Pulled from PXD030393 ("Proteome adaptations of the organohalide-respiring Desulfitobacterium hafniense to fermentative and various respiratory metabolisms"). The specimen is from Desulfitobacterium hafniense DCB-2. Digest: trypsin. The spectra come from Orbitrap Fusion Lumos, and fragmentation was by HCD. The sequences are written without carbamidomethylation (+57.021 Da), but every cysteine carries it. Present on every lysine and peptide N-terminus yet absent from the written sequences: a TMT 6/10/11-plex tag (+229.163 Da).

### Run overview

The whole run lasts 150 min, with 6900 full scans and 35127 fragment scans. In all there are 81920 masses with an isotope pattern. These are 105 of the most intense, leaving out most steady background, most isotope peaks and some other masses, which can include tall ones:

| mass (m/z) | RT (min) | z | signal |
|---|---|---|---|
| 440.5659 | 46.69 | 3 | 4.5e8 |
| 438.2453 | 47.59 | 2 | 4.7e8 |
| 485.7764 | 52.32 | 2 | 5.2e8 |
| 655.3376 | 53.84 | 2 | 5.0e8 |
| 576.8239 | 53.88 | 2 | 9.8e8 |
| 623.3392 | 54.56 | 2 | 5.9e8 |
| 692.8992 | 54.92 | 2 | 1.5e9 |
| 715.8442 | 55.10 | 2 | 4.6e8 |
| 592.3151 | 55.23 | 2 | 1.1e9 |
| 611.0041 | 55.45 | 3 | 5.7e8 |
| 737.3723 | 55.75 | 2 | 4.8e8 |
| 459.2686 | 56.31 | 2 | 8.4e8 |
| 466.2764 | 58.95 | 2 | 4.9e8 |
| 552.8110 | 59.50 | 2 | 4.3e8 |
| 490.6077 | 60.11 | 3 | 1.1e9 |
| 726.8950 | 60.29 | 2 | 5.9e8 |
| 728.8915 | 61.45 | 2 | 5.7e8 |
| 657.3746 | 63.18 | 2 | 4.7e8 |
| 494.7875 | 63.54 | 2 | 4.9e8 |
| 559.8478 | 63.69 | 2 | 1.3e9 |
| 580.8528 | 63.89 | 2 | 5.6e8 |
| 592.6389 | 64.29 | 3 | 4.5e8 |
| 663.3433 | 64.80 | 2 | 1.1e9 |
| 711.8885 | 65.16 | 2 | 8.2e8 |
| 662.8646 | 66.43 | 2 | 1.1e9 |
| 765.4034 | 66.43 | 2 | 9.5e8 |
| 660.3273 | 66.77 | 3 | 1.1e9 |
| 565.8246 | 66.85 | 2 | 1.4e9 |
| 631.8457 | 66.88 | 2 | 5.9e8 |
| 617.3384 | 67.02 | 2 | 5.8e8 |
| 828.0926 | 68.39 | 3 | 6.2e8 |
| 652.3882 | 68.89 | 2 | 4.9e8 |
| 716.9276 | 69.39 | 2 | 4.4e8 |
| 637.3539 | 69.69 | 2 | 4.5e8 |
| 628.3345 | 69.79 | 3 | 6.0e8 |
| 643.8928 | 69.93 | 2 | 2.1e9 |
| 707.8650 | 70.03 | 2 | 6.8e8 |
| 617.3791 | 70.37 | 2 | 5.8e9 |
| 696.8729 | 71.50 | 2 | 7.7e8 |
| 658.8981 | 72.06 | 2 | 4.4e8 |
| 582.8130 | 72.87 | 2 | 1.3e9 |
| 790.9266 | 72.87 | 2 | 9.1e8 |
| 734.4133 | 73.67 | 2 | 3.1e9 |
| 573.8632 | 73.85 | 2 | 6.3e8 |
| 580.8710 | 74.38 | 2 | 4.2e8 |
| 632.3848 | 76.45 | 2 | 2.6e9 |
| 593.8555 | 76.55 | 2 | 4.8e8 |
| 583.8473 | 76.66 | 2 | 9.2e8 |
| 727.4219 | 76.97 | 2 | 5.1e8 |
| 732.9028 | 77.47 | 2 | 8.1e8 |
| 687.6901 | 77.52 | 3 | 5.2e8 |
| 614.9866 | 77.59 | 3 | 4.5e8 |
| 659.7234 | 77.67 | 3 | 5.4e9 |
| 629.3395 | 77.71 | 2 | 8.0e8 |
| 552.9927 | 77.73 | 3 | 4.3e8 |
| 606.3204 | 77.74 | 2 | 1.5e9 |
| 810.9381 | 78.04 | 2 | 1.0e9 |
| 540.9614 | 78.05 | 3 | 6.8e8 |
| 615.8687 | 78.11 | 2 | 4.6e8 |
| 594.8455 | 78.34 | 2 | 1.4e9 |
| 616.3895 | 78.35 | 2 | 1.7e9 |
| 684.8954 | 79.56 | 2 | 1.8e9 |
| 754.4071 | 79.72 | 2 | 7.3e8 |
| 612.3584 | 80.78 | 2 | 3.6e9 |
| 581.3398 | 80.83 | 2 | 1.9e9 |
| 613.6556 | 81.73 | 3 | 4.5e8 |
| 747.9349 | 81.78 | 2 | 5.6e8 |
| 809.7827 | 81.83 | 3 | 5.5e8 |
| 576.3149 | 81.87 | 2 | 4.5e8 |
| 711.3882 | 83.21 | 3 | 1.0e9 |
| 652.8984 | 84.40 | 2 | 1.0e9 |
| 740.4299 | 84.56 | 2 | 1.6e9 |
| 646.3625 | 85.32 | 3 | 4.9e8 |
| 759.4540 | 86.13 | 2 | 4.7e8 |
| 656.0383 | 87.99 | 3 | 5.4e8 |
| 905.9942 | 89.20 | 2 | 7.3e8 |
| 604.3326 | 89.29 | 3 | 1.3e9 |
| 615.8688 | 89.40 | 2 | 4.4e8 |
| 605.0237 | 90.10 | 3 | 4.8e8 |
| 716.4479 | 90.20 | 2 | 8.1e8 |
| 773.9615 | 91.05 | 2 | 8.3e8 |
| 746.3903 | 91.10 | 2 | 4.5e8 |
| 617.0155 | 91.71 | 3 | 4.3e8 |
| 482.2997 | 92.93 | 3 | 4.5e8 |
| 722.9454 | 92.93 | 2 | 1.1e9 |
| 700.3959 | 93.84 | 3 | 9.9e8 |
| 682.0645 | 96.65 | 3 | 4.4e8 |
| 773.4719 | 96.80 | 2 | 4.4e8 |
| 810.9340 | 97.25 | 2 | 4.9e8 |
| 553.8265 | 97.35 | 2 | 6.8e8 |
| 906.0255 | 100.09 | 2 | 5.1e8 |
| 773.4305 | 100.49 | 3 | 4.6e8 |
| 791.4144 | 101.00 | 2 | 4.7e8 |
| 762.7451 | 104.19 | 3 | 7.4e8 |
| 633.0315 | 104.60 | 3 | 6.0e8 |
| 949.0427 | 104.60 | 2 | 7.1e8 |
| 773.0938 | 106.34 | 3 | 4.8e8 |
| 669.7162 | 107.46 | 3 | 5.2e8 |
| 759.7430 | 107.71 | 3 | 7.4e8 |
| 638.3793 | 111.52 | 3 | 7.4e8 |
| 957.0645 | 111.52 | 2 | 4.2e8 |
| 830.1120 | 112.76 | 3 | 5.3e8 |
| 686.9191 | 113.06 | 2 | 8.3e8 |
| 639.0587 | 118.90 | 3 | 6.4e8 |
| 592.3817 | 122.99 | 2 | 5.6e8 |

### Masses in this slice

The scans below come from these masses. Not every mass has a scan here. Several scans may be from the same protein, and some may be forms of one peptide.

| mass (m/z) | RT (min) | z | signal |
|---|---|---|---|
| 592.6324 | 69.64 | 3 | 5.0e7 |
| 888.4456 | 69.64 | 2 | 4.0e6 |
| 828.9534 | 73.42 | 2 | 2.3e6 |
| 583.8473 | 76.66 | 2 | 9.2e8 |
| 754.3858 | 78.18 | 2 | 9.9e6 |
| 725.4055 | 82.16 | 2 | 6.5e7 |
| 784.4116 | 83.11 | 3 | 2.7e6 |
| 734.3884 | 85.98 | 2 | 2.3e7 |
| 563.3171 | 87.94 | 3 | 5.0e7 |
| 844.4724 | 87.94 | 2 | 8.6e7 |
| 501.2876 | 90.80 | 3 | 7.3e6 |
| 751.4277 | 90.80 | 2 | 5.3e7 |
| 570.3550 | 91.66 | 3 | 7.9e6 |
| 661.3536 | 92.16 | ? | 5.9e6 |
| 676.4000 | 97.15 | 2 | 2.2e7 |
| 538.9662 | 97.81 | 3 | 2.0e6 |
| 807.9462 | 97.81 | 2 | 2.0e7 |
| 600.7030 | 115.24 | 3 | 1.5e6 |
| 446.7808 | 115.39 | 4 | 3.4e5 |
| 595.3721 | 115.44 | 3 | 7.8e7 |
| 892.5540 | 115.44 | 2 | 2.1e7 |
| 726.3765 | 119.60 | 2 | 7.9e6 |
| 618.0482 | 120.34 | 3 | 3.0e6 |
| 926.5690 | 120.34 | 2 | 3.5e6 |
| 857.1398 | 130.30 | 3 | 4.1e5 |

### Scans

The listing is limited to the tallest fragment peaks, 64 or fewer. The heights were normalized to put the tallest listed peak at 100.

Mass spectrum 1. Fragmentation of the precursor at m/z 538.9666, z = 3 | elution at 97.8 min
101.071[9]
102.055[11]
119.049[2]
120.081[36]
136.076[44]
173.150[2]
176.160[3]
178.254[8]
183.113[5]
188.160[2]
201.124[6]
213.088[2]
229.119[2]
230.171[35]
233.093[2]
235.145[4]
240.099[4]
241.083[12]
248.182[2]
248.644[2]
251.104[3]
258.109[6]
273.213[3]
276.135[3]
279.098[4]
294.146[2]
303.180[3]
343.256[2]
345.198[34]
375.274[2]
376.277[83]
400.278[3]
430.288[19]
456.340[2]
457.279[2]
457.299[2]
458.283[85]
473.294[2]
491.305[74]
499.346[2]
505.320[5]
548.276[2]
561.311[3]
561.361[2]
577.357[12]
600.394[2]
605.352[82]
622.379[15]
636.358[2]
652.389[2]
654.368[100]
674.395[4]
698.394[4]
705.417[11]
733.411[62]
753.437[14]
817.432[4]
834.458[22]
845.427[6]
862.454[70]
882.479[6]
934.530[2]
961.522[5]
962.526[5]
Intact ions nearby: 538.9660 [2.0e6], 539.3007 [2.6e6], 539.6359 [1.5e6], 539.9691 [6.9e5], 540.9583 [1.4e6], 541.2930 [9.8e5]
Best hit: DIFQEVYDK [almost certain, 99%]
Protein: Isocitrate dehydrogenase [NADP] (Dhaf_1523, B8FP50)
Peak assignments: y3 at 654.368, b2 at 458.283, y1 at 376.277, b3 at 605.352, y2 at 491.305, b5 at 862.454, b4 at 733.411, Imm-Y at 136.076, Imm-F at 120.081, whole tag at 230.171, b1 at 345.198, a5 at 834.458, a2 at 430.288, y4 at 753.437, a3 at 577.357, Imm-E at 102.055, a4 at 705.417, Imm-Q at 101.071, internal QE at 258.109, y5 at 882.479, internal EV-CO at 201.124, b5-NH3 at 845.427, b6 iso1 at 962.526, b6 at 961.522, internal YD at 279.098, internal QE-H2O at 240.099, internal FQ at 276.135, internal YD-CO at 251.104, y3-H2O at 636.358, y2-H2O at 473.294, internal EV at 229.119

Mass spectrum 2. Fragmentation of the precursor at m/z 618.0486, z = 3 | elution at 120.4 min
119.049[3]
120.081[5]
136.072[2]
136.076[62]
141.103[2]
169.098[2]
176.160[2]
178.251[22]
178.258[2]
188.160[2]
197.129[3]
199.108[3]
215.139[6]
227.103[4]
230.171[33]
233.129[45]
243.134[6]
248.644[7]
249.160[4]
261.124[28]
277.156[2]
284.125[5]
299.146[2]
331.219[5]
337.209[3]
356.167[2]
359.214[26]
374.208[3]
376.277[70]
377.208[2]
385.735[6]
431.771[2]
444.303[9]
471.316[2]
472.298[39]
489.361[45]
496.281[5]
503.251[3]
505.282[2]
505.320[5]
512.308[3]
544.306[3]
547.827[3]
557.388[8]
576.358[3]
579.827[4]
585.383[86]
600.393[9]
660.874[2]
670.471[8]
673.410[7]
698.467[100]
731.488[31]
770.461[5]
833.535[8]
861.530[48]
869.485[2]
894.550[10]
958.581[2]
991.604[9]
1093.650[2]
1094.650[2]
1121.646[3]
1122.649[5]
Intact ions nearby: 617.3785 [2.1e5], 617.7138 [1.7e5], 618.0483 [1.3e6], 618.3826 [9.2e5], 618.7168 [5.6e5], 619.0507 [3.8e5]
Best hit: EILLYPYIELK [almost certain, 99%]
Protein: Isocitrate dehydrogenase [NADP] (Dhaf_1523, B8FP50)
Peak assignments: b4 at 698.467, b3 at 585.383, y1 at 376.277, Imm-Y at 136.076, b5 at 861.530, y2 at 489.361, internal YP-CO at 233.129, b2 at 472.298, whole tag at 230.171, y4 at 731.488, internal YP at 261.124, b1 at 359.214, y5 at 894.550, y3-H2O at 600.393, y6 at 991.604, a2 at 444.303, a3 at 557.388, a4 at 670.471, a5 at 833.535, internal IE at 243.134, internal IE-CO at 215.139, a1 at 331.219, internal LY-CO at 249.160, internal LYP at 374.208, internal PYIE at 503.251, b7 at 1121.646, a7 iso1 at 1094.650, internal LY at 277.156, a7 at 1093.650, b6 at 958.581

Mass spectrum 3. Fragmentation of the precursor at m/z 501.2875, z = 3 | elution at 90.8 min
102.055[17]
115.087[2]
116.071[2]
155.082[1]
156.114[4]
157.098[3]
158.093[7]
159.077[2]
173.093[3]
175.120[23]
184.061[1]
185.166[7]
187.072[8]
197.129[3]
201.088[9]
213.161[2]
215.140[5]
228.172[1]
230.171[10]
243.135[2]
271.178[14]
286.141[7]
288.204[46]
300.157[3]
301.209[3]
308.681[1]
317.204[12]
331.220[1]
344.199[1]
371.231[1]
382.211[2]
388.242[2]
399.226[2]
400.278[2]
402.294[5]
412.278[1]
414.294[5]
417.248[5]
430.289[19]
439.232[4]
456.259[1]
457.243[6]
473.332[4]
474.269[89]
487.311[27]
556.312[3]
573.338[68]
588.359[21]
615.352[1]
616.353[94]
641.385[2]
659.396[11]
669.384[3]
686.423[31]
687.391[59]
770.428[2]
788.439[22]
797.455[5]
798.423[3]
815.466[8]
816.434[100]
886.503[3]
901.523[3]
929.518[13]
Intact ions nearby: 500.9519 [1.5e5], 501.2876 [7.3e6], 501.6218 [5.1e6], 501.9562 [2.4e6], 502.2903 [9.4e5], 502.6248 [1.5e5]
Best hit: SLGEAELVGELR [almost certain, 99%]
Protein: Fatty acid biosynthesis transcriptional regulator (Dhaf_3822, B8FRS8)
Peak assignments: b6 at 816.434, b4 at 616.353, y4 at 474.269, y5 at 573.338, b5 at 687.391, y2 at 288.204, y6 at 686.423, b3 at 487.311, y1 at 175.120, a6 at 788.439, a4 at 588.359, b2 at 430.289, Imm-E at 102.055, y2-NH3 at 271.178, b7 at 929.518, b1 at 317.204, a5 at 659.396, whole tag at 230.171, internal EA at 201.088, internal GE at 187.072, y7 at 815.466, internal LV-CO at 185.166, y1-NH3 at 158.093, internal VGE at 286.141, y4-NH3 at 457.243, y3 at 417.248, a2 at 402.294, internal EL-CO at 215.140, y7-H2O at 797.455, internal LGE at 300.157, a7 at 901.523, y5-NH3 at 556.312, b6-H2O at 798.423, b5-H2O at 669.384, y8 at 886.503, internal EA-CO at 173.093, internal VG at 157.098, internal GE-CO at 159.077, internal EL at 243.135, internal ELVG at 399.226, internal LV at 213.161, y4-H2O at 456.259, b2-H2O at 412.278

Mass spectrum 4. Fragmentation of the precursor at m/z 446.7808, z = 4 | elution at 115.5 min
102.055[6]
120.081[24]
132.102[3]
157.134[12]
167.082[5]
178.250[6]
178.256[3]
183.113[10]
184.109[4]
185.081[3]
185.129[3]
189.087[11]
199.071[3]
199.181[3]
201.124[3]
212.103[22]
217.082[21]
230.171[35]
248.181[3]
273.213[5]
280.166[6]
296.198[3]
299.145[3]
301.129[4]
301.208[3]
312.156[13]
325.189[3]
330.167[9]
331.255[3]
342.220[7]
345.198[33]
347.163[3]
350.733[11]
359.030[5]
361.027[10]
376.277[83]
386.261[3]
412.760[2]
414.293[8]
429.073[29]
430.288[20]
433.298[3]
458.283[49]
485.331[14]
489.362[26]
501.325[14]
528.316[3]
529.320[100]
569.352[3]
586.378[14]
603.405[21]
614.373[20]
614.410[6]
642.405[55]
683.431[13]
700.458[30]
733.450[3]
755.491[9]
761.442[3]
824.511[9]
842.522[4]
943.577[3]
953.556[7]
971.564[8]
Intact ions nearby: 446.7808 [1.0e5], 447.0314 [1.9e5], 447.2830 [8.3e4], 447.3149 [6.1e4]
Best hit: DLALISELPNIK [almost certain, 99%]
Protein: Isocitrate dehydrogenase [NADP] (Dhaf_1523, B8FP50)
Peak assignments: b3 at 529.320, y1 at 376.277, b4 at 642.405, b2 at 458.283, whole tag at 230.171, b1 at 345.198, y4 at 700.458, y2 at 489.362, internal PN at 212.103, y3 at 603.405, internal SE at 217.082, a2 at 430.288, a3 at 501.325, y3-NH3 at 586.378, y4-NH3 at 683.431, internal ISE-H2O at 312.156, internal LA-CO at 157.134, y4^2+ at 350.733, internal SE-CO at 189.087, internal IS-H2O at 183.113, internal ISE at 330.167, b5 at 755.491, b6-H2O at 824.511, b7 at 971.564, b7-H2O at 953.556, y4-NH3^2+ at 342.220, a4 at 614.410, Imm-E at 102.055, internal PN-CO at 184.109, b6 at 842.522, internal SE-H2O at 199.071, internal LA at 185.129, internal LPN at 325.189, internal IS at 201.124

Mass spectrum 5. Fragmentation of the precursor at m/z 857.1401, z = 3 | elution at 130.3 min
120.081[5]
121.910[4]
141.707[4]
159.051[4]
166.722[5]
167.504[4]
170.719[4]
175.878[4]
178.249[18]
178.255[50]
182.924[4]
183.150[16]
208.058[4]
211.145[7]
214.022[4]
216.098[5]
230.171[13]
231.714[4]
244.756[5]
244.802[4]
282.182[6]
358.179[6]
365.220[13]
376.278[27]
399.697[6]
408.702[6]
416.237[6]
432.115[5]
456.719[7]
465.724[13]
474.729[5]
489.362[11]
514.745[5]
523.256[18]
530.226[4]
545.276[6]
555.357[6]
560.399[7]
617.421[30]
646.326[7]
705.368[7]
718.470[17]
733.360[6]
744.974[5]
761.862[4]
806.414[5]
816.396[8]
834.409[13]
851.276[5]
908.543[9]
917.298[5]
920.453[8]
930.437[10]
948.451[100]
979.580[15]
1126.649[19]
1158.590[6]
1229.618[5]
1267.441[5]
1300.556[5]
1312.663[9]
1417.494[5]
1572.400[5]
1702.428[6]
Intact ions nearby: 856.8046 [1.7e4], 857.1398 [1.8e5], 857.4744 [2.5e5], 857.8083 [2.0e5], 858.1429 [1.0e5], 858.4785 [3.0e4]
Best hit: GEETSTNPIATIFAW[Trp->Kynurenin]TGALK [highly likely, 90%]
Protein: Isocitrate dehydrogenase [NADP] (Dhaf_1523, B8FP50)
Peak assignments: b7 at 948.451, y4 at 617.421, y1 at 376.278, y8 at 1126.649, y5 at 718.470, internal PI-CO at 183.150, y7 at 979.580, whole tag at 230.171, b6 at 834.409, y2 at 489.362, b7-H2O at 930.437, y6 at 908.543, b11-H2O at 1312.663, b6-H2O at 816.396, a7 at 920.453, internal PI at 211.145, b4 at 646.326, y3 at 560.399, a5 at 705.368, b3 at 545.276, internal PIA at 282.182, b5 at 733.360, b2 at 416.237, b9 at 1158.590, b10 at 1229.618, Imm-F at 120.081, a6 at 806.414, internal TN at 216.098

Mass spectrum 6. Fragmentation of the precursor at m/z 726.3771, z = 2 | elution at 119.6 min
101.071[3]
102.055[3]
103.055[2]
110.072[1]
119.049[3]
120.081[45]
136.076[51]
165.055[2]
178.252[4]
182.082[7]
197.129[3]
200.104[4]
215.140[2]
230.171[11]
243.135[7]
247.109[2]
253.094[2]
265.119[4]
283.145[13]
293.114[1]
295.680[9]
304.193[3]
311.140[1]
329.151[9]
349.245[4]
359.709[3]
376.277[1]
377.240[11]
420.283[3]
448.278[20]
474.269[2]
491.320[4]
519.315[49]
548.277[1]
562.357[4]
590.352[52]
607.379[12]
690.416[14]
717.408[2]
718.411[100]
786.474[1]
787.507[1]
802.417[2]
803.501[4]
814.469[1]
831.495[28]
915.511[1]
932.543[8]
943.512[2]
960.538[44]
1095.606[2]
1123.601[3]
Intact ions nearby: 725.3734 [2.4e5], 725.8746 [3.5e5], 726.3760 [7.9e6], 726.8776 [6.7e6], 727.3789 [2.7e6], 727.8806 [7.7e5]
Best hit: FAAAQLEYFY [almost certain, 99%]
Protein: Isocitrate dehydrogenase [NADP] (Dhaf_1523, B8FP50)
Peak assignments: b5 at 718.411, b4 at 590.352, Imm-Y at 136.076, b3 at 519.315, Imm-F at 120.081, b7 at 960.538, b6 at 831.495, b2 at 448.278, a5 at 690.416, whole tag at 230.171, b1 at 377.240, y2 at 329.151, a7 at 932.543, internal LE at 243.135, y1 at 182.082, a3 at 491.320, a6 at 803.501, a4 at 562.357, a1 at 349.245, internal EY-CO at 265.119, internal AQ at 200.104, b8 at 1123.601, Imm-Q at 101.071, a2 at 420.283, Imm-E at 102.055, b7-NH3 at 943.512, internal LE-CO at 215.140, a8 at 1095.606, b6-NH3 at 814.469, y2-H2O at 311.140, internal EY at 293.114

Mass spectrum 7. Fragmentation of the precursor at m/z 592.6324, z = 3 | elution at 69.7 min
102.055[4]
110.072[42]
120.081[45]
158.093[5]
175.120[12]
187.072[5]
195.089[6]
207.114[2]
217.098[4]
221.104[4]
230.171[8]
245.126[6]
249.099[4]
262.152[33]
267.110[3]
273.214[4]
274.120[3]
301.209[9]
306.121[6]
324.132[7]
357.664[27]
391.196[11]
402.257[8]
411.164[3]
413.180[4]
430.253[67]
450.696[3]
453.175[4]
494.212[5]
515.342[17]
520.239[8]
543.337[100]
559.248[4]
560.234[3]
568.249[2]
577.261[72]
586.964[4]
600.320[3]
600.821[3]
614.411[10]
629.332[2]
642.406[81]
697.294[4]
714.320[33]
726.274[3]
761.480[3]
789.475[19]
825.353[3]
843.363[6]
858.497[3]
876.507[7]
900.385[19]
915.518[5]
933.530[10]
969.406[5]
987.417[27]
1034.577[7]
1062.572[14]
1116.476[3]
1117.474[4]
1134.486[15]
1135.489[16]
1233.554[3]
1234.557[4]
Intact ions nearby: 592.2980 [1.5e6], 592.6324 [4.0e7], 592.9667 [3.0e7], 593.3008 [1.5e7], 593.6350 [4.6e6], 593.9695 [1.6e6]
Best hit: AELVFSGEHGEESR [almost certain, 99%]
Protein: Isocitrate dehydrogenase [NADP] (Dhaf_1523, B8FP50)
Peak assignments: b3 at 543.337, b4 at 642.406, y5 at 577.261, b2 at 430.253, Imm-F at 120.081, Imm-H at 110.072, y6 at 714.320, y2 at 262.152, y9 at 987.417, y6^2+ at 357.664, b5 at 789.475, y8 at 900.385, a3 at 515.342, y10 iso1 at 1135.489, y10 at 1134.486, b8 at 1062.572, y1 at 175.120, y3 at 391.196, a4 at 614.411, b7 at 933.530, b1 at 301.209, a2 at 402.257, whole tag at 230.171, y4 at 520.239, b6 at 876.507, a8 at 1034.577, internal GEH at 324.132, internal HG at 195.089, y7 at 843.363, internal GEH-H2O at 306.121, y2-NH3 at 245.126, y1-NH3 at 158.093, y9-H2O at 969.406, y9^2+ at 494.212, internal GE at 187.072, b7-H2O at 915.518, Imm-E at 102.055, internal EHGE at 453.175, y6-NH3 at 697.294, internal EH-H2O at 249.099, a1 at 273.214, y11 iso1 at 1234.557, y7-H2O^2+ at 413.180, y5-H2O at 559.248, y10-H2O iso1 at 1117.474, a5 at 761.480, y8^2+ at 450.696, y11 at 1233.554, internal SGEH at 411.164, b9^2+ iso1 at 600.821, y10-H2O at 1116.476, internal EH at 267.110, y5-NH3 at 560.234, b9^2+ at 600.320, y7-H2O at 825.353, b6-H2O at 858.497

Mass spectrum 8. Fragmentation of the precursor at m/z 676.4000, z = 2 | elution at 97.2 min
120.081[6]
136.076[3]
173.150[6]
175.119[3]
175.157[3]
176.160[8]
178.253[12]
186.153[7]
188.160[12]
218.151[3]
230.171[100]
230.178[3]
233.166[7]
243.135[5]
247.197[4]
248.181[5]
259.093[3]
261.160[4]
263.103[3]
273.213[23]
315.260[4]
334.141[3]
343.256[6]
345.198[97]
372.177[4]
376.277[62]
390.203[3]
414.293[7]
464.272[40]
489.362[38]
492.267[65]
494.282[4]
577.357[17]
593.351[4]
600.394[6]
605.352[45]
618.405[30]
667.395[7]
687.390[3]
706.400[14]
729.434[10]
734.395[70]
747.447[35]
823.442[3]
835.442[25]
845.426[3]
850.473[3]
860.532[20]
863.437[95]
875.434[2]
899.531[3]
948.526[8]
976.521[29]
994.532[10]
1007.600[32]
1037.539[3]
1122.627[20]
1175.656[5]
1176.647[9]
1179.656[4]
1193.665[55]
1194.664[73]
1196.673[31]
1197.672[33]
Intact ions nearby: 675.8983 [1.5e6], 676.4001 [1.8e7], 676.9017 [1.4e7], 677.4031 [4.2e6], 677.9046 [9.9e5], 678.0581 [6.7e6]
Best hit: DFLEEIK [almost certain, 99%]
Protein: Isocitrate dehydrogenase [NADP] (Dhaf_1523, B8FP50)
Peak assignments: whole tag at 230.171, b1 at 345.198, b5 at 863.437, b4 at 734.395, b2 at 492.267, y1 at 376.277, b3 at 605.352, a2 at 464.272, y2 at 489.362, y4 at 747.447, y6 at 1007.600, y3 at 618.405, b6 at 976.521, a5 at 835.442, y5 at 860.532, a3 at 577.357, a4 at 706.400, y4-H2O at 729.434, a6 at 948.526, precursor-H2O^2+ at 667.395, internal FL-CO at 233.166, y3-H2O at 600.394, Imm-F at 120.081, internal LE at 243.135, internal FL at 261.160, internal LEE at 372.177, internal EE at 259.093, internal FLE at 390.203, b5-H2O at 845.426

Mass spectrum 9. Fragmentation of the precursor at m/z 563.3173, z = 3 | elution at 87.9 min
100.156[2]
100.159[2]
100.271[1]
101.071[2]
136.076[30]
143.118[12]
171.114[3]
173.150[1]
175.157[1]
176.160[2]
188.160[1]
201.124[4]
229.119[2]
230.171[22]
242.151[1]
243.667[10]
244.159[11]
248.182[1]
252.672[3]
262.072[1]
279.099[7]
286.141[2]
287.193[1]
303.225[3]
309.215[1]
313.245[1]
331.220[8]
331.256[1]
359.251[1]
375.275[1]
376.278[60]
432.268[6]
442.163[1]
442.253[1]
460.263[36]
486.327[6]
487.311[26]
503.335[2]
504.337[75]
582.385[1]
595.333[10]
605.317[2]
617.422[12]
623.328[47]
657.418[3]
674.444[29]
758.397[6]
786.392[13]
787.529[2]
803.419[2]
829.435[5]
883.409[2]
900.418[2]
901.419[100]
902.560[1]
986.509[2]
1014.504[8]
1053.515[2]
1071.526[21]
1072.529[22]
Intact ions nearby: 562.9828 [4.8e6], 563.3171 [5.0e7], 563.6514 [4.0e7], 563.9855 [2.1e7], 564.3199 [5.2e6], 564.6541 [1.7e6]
Best hit: TEYYDLGLQK [almost certain, 99%]
Protein: Isocitrate dehydrogenase [NADP] (Dhaf_1523, B8FP50)
Peak assignments: b5 at 901.419, y2 at 504.337, y1 at 376.278, b3 at 623.328, b2 at 460.263, Imm-Y at 136.076, y4 at 674.444, y2-NH3 at 487.311, whole tag at 230.171, b7 iso1 at 1072.529, b7 at 1071.526, b4 at 786.392, internal LG-CO at 143.118, y3 at 617.422, y2-NH3^2+ at 244.159, a3 at 595.333, b6 at 1014.504, b1 at 331.220, internal YD at 279.099, y2-H2O at 486.327, a2 at 432.268, a4 at 758.397, internal DL-CO at 201.124, internal LG at 171.114, y4-NH3 at 657.418, y2^2+ at 252.672, a1 at 303.225, b3-H2O at 605.317, y5 at 787.529, b5-H2O at 883.409, b7-H2O at 1053.515, Imm-Q at 101.071, internal DL at 229.119, a6 at 986.509, internal DLG at 286.141, internal LQ at 242.151, y6 at 902.560, internal YYD at 442.163, b2-H2O at 442.253, y1-NH3 at 359.251, y3^2+ at 309.215

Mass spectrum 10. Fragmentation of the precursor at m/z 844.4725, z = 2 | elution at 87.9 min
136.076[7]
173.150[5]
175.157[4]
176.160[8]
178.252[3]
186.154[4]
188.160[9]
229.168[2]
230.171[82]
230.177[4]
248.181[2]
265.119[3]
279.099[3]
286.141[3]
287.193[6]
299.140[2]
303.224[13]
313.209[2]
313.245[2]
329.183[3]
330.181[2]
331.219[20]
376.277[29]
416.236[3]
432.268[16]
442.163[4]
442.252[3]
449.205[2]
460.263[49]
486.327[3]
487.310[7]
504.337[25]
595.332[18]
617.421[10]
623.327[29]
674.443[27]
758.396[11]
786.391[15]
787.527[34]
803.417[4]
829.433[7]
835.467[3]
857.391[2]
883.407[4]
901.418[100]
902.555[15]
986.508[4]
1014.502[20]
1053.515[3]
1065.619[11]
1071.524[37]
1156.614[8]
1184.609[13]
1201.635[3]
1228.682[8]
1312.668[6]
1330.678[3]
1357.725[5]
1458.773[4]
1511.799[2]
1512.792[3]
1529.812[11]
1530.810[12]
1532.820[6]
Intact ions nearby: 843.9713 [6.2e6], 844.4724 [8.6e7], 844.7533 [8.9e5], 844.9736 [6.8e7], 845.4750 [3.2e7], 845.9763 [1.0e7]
The same neutral mass as scan 9, at another charge and at about the same time. The peaks in common include scan 9's b6, b7, y1, y2, y3, y4, y5 and y6.
Best hit: TEYYDLGLQK [almost certain, 99%]
Protein: Isocitrate dehydrogenase [NADP] (Dhaf_1523, B8FP50)
Peak assignments: b5 at 901.418, whole tag at 230.171, b2 at 460.263, b7 at 1071.524, y5 at 787.527, b3 at 623.327, y1 at 376.277, y4 at 674.443, y2 at 504.337, b1 at 331.219, b6 at 1014.502, a3 at 595.332, a2 at 432.268, b4 at 786.391, y6 at 902.555, a1 at 303.224, b8 at 1184.609, y7 at 1065.619, a4 at 758.396, y3 at 617.421, a8 at 1156.614, y8 at 1228.682, Imm-Y at 136.076, y2-NH3 at 487.310, b9 at 1312.668, y9 at 1357.725, a6 at 986.508, internal YYD at 442.163, b5-H2O at 883.407, b2-H2O at 442.252, internal DLG at 286.141, precursor-H2O^2+ at 835.467, b7-H2O at 1053.515, y2-H2O at 486.327, internal YD at 279.099, internal YDLG at 449.205

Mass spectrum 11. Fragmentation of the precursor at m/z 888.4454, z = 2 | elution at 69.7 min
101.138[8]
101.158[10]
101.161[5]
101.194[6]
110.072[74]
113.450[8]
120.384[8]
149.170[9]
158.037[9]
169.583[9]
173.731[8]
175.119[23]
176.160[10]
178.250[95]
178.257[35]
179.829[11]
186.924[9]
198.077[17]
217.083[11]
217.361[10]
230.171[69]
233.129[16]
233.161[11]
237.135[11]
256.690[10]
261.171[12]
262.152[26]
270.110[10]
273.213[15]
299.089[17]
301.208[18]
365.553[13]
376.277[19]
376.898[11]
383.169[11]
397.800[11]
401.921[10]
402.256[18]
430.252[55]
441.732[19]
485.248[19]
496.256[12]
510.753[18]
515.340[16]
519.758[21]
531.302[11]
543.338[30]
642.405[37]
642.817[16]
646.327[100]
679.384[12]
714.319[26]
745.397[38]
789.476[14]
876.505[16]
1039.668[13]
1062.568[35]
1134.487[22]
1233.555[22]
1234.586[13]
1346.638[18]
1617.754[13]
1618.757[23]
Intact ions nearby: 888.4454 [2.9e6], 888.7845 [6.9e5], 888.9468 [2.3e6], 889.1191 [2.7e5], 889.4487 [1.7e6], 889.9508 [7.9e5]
The same neutral mass as scan 7, at another charge and at about the same time. Recurring here: scan 7's b5, b6, b8, y1, y2, y6, y10 and y11.
Best hit: AELVFSGEHGEESR [almost certain, 99%]
Protein: Isocitrate dehydrogenase [NADP] (Dhaf_1523, B8FP50)
Peak assignments: Imm-H at 110.072, whole tag at 230.171, b2 at 430.252, b4 at 642.405, b8 at 1062.568, b3 at 543.338, y6 at 714.319, y2 at 262.152, y1 at 175.119, y11 at 1233.555, y10 at 1134.487, b1 at 301.208, y12 at 1346.638, a2 at 402.256, b6 at 876.505, a3 at 515.340, a1 at 273.213, b5 at 789.476

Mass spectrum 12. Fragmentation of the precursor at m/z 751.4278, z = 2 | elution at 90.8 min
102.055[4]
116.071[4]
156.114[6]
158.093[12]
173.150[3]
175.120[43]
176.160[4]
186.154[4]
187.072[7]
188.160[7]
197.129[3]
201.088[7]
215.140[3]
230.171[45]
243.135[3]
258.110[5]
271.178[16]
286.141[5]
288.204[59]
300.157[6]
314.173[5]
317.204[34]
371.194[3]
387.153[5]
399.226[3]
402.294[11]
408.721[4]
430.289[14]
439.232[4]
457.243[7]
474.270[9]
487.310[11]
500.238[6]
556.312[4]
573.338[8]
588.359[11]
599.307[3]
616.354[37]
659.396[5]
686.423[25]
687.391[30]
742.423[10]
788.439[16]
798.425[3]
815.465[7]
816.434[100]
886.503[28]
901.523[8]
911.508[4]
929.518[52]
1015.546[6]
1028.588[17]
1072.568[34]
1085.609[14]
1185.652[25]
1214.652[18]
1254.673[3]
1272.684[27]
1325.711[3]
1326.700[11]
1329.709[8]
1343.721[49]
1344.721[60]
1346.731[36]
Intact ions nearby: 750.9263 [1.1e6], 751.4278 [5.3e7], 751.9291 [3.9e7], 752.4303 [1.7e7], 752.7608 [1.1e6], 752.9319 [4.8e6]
Same neutral mass as scan 3, in a different charge state and at about the same time. Recurring here: scan 3's b7, y1, y2, y4, y5, y6, y7 and y8.
Best hit: SLGEAELVGELR [almost certain, 99%]
Protein: Fatty acid biosynthesis transcriptional regulator (Dhaf_3822, B8FRS8)
Peak assignments: b6 at 816.434, y2 at 288.204, b7 at 929.518, whole tag at 230.171, y1 at 175.120, b4 at 616.354, b1 at 317.204, y10 at 1072.568, b5 at 687.391, y8 at 886.503, y11 at 1185.652, y6 at 686.423, b10 at 1214.652, b8 at 1028.588, y2-NH3 at 271.178, a6 at 788.439, b9 at 1085.609, b2 at 430.289, y1-NH3 at 158.093, b3 at 487.310, a4 at 588.359, a2 at 402.294, precursor-H2O^2+ at 742.423, y4 at 474.270, a7 at 901.523, y5 at 573.338, y7 at 815.465, internal EA at 201.088, internal GE at 187.072, y4-NH3 at 457.243, y9 at 1015.546, internal LGE at 300.157, internal AEL at 314.173, internal VGE at 286.141, a5 at 659.396, internal GEA at 258.110, internal GEAE at 387.153, Imm-E at 102.055, y5-NH3 at 556.312, b7-H2O at 911.508, internal EL-CO at 215.140, b6-H2O at 798.425, internal EL at 243.135, internal ELVG at 399.226, internal LGEA at 371.194

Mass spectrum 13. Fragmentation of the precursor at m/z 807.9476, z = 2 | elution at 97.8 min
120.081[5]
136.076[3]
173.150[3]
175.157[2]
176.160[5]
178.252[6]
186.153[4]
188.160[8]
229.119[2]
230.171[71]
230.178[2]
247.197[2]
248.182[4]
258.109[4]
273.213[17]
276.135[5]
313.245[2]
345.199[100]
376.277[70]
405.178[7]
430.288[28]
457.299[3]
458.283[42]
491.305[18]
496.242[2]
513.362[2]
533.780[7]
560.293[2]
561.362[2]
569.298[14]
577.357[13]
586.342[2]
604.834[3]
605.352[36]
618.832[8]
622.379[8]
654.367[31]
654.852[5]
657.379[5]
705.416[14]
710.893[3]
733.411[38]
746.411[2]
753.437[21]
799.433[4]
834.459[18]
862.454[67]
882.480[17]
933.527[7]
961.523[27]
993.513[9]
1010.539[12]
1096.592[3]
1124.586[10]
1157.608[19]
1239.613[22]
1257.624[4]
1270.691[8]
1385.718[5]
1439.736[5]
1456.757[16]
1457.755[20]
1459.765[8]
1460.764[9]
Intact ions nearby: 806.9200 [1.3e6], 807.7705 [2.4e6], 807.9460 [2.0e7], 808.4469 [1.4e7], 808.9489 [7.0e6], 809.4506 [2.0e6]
Same neutral mass as scan 1, in a different charge state and at about the same time. The peaks in common include scan 1's b4, b5, b6, y1, y2, y3, y4 and y5.
Best hit: DIFQEVYDK [almost certain, 99%]
Protein: Isocitrate dehydrogenase [NADP] (Dhaf_1523, B8FP50)
Peak assignments: b1 at 345.199, whole tag at 230.171, y1 at 376.277, b5 at 862.454, b2 at 458.283, b4 at 733.411, b3 at 605.352, y3 at 654.367, a2 at 430.288, b6 at 961.523, b8 at 1239.613, y4 at 753.437, y7 at 1157.608, y2 at 491.305, a5 at 834.459, y5 at 882.480, a4 at 705.416, a3 at 577.357, y6 at 1010.539, b7 at 1124.586, y6-NH3 at 993.513, y8 at 1270.691, a6 at 933.527, internal FQE at 405.178, internal FQ at 276.135, Imm-F at 120.081, precursor-NH3^2+ at 799.433, internal QE at 258.109, Imm-Y at 136.076, a7 at 1096.592, internal EV at 229.119

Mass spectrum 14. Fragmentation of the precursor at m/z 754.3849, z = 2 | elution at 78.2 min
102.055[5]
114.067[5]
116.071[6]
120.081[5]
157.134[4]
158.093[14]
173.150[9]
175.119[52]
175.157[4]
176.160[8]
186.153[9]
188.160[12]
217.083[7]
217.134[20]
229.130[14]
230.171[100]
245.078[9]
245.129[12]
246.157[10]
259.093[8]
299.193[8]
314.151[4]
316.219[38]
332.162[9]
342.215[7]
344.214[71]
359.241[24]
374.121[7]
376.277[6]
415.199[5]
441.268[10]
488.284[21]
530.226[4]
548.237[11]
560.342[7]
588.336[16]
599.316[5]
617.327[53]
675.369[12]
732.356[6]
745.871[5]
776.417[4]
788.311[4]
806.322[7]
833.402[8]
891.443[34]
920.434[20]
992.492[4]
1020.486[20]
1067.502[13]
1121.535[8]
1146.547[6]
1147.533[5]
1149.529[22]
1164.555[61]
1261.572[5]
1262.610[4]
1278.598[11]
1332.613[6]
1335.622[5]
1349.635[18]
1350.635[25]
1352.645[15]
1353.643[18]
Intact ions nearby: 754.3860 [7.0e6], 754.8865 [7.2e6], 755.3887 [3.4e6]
Best hit: NPFSTDEELAR [almost certain, 99%]
Protein: Fatty acid biosynthesis transcriptional regulator (Dhaf_3822, B8FRS8)
Peak assignments: whole tag at 230.171, b1 at 344.214, y10 at 1164.555, y5 at 617.327, y1 at 175.119, a1 at 316.219, b6 at 891.443, y3 at 359.241, b8 at 1149.529, y4 at 488.284, y8 at 920.434, internal PF-CO at 217.134, b7 at 1020.486, b3 at 588.336, y1-NH3 at 158.093, y2-NH3 at 229.130, y9 at 1067.502, b4 at 675.369, internal PF at 245.129, internal PFSTD at 548.237, b2 at 441.268, y2 at 246.157, internal DE at 245.078, internal PFS at 332.162, internal EE at 259.093, a8 at 1121.535, y7 at 833.402, a3 at 560.342, internal DEE at 374.121, y3-NH3 at 342.215, internal TD at 217.083, y6 at 732.356, y10-H2O at 1146.547, y10-NH3 at 1147.533, y5-H2O at 599.316, Imm-F at 120.081, precursor-NH3^2+ at 745.871, Imm-E at 102.055, b5 at 776.417, a7 at 992.492, internal PFS-H2O at 314.151, b9 at 1262.610

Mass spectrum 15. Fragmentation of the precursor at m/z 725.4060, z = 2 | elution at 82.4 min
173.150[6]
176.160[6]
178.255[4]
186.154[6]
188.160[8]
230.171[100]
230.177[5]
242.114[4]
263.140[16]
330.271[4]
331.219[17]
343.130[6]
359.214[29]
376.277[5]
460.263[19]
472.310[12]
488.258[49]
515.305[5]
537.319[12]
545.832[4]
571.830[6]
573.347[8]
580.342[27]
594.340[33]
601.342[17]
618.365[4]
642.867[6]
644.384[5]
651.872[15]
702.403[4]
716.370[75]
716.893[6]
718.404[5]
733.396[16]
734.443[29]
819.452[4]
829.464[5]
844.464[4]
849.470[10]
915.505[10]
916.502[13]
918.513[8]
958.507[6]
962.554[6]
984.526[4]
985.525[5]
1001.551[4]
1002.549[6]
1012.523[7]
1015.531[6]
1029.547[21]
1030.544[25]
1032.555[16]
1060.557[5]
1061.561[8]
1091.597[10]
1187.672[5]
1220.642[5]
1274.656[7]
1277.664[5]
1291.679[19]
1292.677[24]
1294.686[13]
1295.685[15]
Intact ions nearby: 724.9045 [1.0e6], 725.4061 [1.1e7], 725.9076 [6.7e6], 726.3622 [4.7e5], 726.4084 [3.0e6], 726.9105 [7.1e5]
Best hit: EEIDKNPF [almost certain, 99%]
Protein: Fatty acid biosynthesis transcriptional regulator (Dhaf_3822, B8FRS8)
Peak assignments: whole tag at 230.171, b4 at 716.370, b2 at 488.258, b6^2+ at 594.340, y4 at 734.443, b1 at 359.214, a2 at 460.263, a1 at 331.219, b3 at 601.342, y2 at 263.140, internal KN at 472.310, b5^2+ at 537.319, y5 at 849.470, y7 at 1091.597, a3 at 573.347, b7^2+ at 642.867, y6 at 962.554, precursor-NH3^2+ at 716.893, b6 at 1187.672

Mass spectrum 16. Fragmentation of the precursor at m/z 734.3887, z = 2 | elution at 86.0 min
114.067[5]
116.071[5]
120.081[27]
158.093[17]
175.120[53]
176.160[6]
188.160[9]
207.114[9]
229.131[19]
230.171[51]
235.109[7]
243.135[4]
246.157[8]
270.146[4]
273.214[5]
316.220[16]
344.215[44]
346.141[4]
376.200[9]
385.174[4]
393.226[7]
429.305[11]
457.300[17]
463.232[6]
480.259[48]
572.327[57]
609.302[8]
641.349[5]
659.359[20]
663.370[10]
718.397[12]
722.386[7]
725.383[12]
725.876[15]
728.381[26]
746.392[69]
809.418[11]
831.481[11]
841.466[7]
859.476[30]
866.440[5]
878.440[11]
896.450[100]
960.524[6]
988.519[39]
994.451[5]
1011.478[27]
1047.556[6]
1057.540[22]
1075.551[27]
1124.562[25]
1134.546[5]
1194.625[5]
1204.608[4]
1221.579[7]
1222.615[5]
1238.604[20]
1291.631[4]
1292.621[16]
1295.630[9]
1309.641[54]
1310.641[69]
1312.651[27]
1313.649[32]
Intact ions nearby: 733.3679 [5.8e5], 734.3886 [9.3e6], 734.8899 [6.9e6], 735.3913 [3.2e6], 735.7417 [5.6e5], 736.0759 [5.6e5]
Best hit: NLDSSIESFAR [almost certain, 99%]
Protein: Isocitrate dehydrogenase [NADP] (Dhaf_1523, B8FP50)
Peak assignments: y8 at 896.450, b5 at 746.392, b3 at 572.327, y1 at 175.120, whole tag at 230.171, y4 at 480.259, b1 at 344.215, b7 at 988.519, b6 at 859.476, b8 at 1075.551, Imm-F at 120.081, y9 at 1011.478, b5-H2O at 728.381, y10 at 1124.562, b8-H2O at 1057.540, b4 at 659.359, y2-NH3 at 229.131, b2 at 457.300, y1-NH3 at 158.093, a1 at 316.220, precursor-NH3^2+ at 725.876, a5 at 718.397, precursor-H2O^2+ at 725.383, y8-H2O at 878.440, a6 at 831.481, a2 at 429.305, y7 at 809.418, y3-NH3 at 376.200, internal SF-CO at 207.114, y2 at 246.157, y5 at 609.302, b6-H2O at 841.466, internal SF at 235.109, y6 at 722.386, y3 at 393.226, y4-NH3 at 463.232, a8 at 1047.556, a7 at 960.524, a9 at 1194.625, b9 at 1222.615, b4-H2O at 641.349, y9-NH3 at 994.451, internal IE at 243.135, b9-H2O at 1204.608

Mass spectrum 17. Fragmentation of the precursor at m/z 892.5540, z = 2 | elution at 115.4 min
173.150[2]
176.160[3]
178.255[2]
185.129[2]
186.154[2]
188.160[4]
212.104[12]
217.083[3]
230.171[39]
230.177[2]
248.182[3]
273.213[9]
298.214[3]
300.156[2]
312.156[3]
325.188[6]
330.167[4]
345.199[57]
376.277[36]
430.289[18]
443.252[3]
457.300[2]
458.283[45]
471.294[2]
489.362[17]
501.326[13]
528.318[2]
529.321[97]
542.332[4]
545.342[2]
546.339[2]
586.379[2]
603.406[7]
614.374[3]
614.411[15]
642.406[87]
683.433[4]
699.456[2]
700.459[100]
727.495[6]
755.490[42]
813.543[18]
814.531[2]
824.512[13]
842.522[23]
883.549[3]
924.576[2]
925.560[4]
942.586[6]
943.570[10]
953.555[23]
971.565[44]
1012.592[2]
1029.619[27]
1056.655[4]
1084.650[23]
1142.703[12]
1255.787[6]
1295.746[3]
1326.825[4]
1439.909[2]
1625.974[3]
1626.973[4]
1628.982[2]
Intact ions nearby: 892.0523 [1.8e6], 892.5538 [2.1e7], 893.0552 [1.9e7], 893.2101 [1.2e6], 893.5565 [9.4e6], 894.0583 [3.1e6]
The same neutral mass as scan 4, at another charge and at about the same time. The peaks in common include scan 4's b4, b5, b6, b7, y1, y2, y3 and y4.
Best hit: DLALISELPNIK [almost certain, 99%]
Protein: Isocitrate dehydrogenase [NADP] (Dhaf_1523, B8FP50)
Peak assignments: y4 at 700.459, b3 at 529.321, b4 at 642.406, b1 at 345.199, b2 at 458.283, b7 at 971.565, b5 at 755.490, whole tag at 230.171, y1 at 376.277, y7 at 1029.619, b6 at 842.522, b7-H2O at 953.555, b8 at 1084.650, a2 at 430.289, y5 at 813.543, y2 at 489.362, a4 at 614.411, a3 at 501.326, b6-H2O at 824.512, internal PN at 212.104, y8 at 1142.703, a7 at 943.570, y3 at 603.406, y6 at 942.586, internal LPN at 325.188, y9 at 1255.787, a5 at 727.495, a8 at 1056.655, y10 at 1326.825, y4-NH3 at 683.433, y6-NH3 at 925.560, internal ISE at 330.167, internal ISE-H2O at 312.156, internal SE at 217.083, b10 at 1295.746, internal LAL at 298.214, precursor-H2O^2+ at 883.549, internal LISE at 443.252, internal LA at 185.129, y3-NH3 at 586.379, y11 at 1439.909, a6 at 814.531, y7-NH3 at 1012.592, y6-H2O at 924.576

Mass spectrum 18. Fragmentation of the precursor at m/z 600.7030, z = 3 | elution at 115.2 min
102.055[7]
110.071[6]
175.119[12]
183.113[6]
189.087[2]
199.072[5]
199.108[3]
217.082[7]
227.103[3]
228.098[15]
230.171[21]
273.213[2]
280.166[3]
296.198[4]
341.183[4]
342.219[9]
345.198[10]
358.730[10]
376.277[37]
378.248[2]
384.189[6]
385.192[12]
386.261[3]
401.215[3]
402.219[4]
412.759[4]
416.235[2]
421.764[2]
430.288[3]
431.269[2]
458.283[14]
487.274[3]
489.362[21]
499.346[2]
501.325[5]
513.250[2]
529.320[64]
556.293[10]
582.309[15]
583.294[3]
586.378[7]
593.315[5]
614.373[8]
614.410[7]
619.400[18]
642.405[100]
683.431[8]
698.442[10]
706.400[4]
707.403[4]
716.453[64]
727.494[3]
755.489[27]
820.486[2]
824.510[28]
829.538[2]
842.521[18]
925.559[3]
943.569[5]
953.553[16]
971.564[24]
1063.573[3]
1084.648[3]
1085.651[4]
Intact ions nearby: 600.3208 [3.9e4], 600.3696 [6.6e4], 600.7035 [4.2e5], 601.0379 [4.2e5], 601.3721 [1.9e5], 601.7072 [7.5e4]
Against scan 4, this peptide measures about 15.99 Da heavier. The peaks in common include scan 4's b2, b3, b4, b5, b6, b7, y1 and y2. Moved by the same mass, divided by the ion's charge: that scan's y4 to 716.453, y4^2+ to 358.730.
Best hit: DLALISELP[Oxidation]NIK [more likely than not, 70%] or something else [less likely, 30%]
Protein: Isocitrate dehydrogenase [NADP] (Dhaf_1523, B8FP50), if the peptide is right
Peak assignments: b4 at 642.405, b3 at 529.320, y4 at 716.453, y1 at 376.277, b6-H2O at 824.510, b5 at 755.489, b7 at 971.564, y2 at 489.362, whole tag at 230.171, b6 at 842.521, b7-H2O at 953.553, internal P[Oxidation]N at 228.098, b2 at 458.283, y4-H2O at 698.442, b1 at 345.198, y4^2+ at 358.730, internal SE at 217.082, y3-NH3 at 586.378, a4 at 614.410, Imm-E at 102.055, a3 at 501.325, a7 at 943.569, internal SE-H2O at 199.072, internal LP[Oxidation]N at 341.183, b8 iso1 at 1085.651, a2 at 430.288, a5 at 727.494, b8 at 1084.648, y5 at 829.538, internal SE-CO at 189.087

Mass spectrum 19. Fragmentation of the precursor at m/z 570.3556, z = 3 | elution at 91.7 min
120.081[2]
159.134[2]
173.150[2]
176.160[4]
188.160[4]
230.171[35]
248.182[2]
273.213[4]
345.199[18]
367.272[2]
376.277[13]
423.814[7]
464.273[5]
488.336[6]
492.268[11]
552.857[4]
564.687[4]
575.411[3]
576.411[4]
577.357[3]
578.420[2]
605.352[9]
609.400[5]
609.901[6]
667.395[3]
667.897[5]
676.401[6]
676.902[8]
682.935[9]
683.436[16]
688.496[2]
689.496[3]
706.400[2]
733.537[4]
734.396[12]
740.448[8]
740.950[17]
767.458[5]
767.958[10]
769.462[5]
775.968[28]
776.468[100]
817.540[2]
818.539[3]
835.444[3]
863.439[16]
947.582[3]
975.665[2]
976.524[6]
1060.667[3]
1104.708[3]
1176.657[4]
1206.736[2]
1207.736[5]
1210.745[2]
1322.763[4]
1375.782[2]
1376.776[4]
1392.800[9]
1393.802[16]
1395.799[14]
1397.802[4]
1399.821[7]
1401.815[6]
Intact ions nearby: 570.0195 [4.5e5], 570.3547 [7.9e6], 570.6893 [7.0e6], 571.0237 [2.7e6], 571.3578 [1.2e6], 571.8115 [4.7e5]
Relative to scan 8, this peptide measures about 357.26 Da heavier. Recurring here: scan 8's b1, b2, b3, b4, b5, b6 and y1. Shifted by that mass: that scan's y3 to 975.665 (y4 here), y4 to 1104.708 (y5 here).
Best hit: DFLEEIKK [almost certain, 99%]
Protein: Isocitrate dehydrogenase [NADP] (Dhaf_1523, B8FP50)
Peak assignments: whole tag at 230.171, b1 at 345.199, b5 at 863.439, y1 at 376.277, b4 at 734.396, b2 at 492.268, y7^2+ at 682.935, b3 at 605.352, y3^2+ at 423.814, b6 at 976.524, y4^2+ at 488.336, y6^2+ iso1 at 609.901, a2 at 464.273, y6^2+ at 609.400, b7^2+ iso1 at 667.897, y2 at 733.537, y5^2+ at 552.857, b7^2+ at 667.395, a5 at 835.444, a3 at 577.357, y5 at 1104.708, y4 at 975.665, a4 at 706.400, Imm-F at 120.081, y2^2+ at 367.272

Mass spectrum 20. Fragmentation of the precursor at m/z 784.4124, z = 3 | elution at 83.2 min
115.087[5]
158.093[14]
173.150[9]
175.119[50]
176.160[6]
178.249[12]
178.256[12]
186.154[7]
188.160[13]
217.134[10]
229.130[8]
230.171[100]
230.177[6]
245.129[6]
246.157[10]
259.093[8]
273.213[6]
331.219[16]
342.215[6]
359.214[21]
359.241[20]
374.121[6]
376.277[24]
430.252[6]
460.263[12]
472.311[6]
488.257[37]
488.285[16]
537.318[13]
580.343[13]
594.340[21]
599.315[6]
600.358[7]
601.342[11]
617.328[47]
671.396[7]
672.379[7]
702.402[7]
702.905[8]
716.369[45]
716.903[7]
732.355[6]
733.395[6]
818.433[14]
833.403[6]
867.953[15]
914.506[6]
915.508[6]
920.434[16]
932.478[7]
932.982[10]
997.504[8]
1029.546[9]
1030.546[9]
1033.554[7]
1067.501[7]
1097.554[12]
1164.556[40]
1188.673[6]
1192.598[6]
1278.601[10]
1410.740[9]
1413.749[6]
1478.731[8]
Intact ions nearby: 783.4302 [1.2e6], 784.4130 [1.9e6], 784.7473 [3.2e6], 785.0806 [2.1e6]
Relative to scan 14, this peptide measures about 843.46 Da heavier. The peaks in common include scan 14's y3, y4, y5, y6, y7, y8, y9 and y10.
Best hit: EEIDKNPFSTDEELAR [almost certain, 99%]
Protein: Fatty acid biosynthesis transcriptional regulator (Dhaf_3822, B8FRS8)
Peak assignments: whole tag at 230.171, y1 at 175.119, y5 at 617.328, b4 at 716.369, y10 at 1164.556, b2 at 488.257, b1 at 359.214, b6^2+ at 594.340, y3 at 359.241, y8 at 920.434, y4 at 488.285, a1 at 331.219, b11^2+ at 867.953, y12^2+ at 818.433, y1-NH3 at 158.093, b5^2+ at 537.318, a2 at 460.263, b3 at 601.342, internal PF-CO at 217.134, y2 at 246.157, b12^2+ iso1 at 932.982, y11 at 1278.601, y2-NH3 at 229.130, internal EE at 259.093, y9 at 1067.501, b12^2+ at 932.478, y3-NH3 at 342.215, internal KN at 472.311, y7 at 833.403, y5-H2O at 599.315, internal PF at 245.129, y6 at 732.355, internal DEE at 374.121

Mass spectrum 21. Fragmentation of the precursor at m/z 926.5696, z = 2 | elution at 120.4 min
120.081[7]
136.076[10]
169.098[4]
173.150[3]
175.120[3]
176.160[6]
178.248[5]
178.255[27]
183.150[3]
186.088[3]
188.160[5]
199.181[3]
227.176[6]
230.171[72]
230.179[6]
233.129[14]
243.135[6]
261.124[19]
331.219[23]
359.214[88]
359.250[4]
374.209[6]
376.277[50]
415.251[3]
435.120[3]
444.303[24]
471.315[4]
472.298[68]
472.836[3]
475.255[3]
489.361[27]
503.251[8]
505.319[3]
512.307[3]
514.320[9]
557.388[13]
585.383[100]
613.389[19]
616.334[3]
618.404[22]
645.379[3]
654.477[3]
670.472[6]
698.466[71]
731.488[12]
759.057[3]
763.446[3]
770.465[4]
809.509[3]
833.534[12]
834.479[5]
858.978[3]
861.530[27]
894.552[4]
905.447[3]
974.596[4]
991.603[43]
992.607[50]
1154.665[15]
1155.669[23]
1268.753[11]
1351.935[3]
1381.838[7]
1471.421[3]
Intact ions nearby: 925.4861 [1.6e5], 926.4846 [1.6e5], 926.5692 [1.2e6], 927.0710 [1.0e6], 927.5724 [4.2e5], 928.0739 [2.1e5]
The same neutral mass as scan 2, in a different charge state and at about the same time. Recurring here: scan 2's b3, b4, b5, y1, y2, y4, y5 and y6.
Best hit: EILLYPYIELK [almost certain, 99%]
Protein: Isocitrate dehydrogenase [NADP] (Dhaf_1523, B8FP50)
Peak assignments: b3 at 585.383, b1 at 359.214, whole tag at 230.171, b4 at 698.466, b2 at 472.298, y1 at 376.277, y6 iso1 at 992.607, y6 at 991.603, y2 at 489.361, b5 at 861.530, a2 at 444.303, a1 at 331.219, y3 at 618.404, internal YP at 261.124, y7 at 1154.665, internal YP-CO at 233.129, a3 at 557.388, a5 at 833.534, y4 at 731.488, Imm-Y at 136.076, internal PYIE at 503.251, a4 at 670.472, internal IL at 227.176, internal LYP at 374.209, internal IE at 243.135, y5 at 894.552, y1-NH3 at 359.250, internal IL-CO at 199.181, internal PYIEL at 616.334

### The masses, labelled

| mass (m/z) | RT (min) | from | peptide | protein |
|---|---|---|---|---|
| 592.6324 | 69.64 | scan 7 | AELVFSGEHGEESR | Isocitrate dehydrogenase [NADP] (B8FP50) |
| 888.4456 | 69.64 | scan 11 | AELVFSGEHGEESR | Isocitrate dehydrogenase [NADP] (B8FP50) |
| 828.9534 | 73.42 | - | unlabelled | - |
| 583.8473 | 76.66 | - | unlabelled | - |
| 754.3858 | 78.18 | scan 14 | NPFSTDEELAR | Fatty acid biosynthesis transcriptional regulator (B8FRS8) |
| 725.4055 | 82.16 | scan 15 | EEIDKNPF | Fatty acid biosynthesis transcriptional regulator (B8FRS8) |
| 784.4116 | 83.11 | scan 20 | EEIDKNPFSTDEELAR | Fatty acid biosynthesis transcriptional regulator (B8FRS8) |
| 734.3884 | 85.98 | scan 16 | NLDSSIESFAR | Isocitrate dehydrogenase [NADP] (B8FP50) |
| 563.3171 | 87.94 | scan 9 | TEYYDLGLQK | Isocitrate dehydrogenase [NADP] (B8FP50) |
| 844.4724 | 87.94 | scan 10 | TEYYDLGLQK | Isocitrate dehydrogenase [NADP] (B8FP50) |
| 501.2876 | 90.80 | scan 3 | SLGEAELVGELR | Fatty acid biosynthesis transcriptional regulator (B8FRS8) |
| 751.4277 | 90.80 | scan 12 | SLGEAELVGELR | Fatty acid biosynthesis transcriptional regulator (B8FRS8) |
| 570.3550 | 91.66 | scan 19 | DFLEEIKK | Isocitrate dehydrogenase [NADP] (B8FP50) |
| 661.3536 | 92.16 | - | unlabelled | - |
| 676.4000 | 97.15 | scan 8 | DFLEEIK | Isocitrate dehydrogenase [NADP] (B8FP50) |
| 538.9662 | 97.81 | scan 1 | DIFQEVYDK | Isocitrate dehydrogenase [NADP] (B8FP50) |
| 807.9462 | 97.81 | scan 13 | DIFQEVYDK | Isocitrate dehydrogenase [NADP] (B8FP50) |
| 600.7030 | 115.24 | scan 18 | DLALISELP[Oxidation]NIK (uncertain) | Isocitrate dehydrogenase [NADP] (B8FP50), if the peptide is right |
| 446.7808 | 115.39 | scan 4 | DLALISELPNIK | Isocitrate dehydrogenase [NADP] (B8FP50) |
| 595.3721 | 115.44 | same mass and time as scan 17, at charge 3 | DLALISELPNIK | Isocitrate dehydrogenase [NADP] (B8FP50) |
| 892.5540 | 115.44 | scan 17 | DLALISELPNIK | Isocitrate dehydrogenase [NADP] (B8FP50) |
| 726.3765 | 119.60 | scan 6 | FAAAQLEYFY | Isocitrate dehydrogenase [NADP] (B8FP50) |
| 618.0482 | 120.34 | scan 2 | EILLYPYIELK | Isocitrate dehydrogenase [NADP] (B8FP50) |
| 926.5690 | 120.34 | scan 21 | EILLYPYIELK | Isocitrate dehydrogenase [NADP] (B8FP50) |
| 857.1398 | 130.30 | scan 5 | GEETSTNPIATIFAW[Trp->Kynurenin]TGALK | Isocitrate dehydrogenase [NADP] (B8FP50) |

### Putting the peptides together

- Scans 1, 2, 4, 5, 6, 7, 8, 9, 10, 11, 13, 16, 17, 19 and 21: 10 peptides of Isocitrate dehydrogenase [NADP] (Dhaf_1523, B8FP50). These scans cover residues 28-48, 152-165, 182-192, 223-231, 237-246, 319-338, 372-383 and 389-396 of its 403 residues. Scan 18 may belong here too.
- Scans 3, 12, 14, 15 and 20: 4 peptides of Fatty acid biosynthesis transcriptional regulator (Dhaf_3822, B8FRS8). These scans cover residues 15-30 and 68-79 of its 189 residues.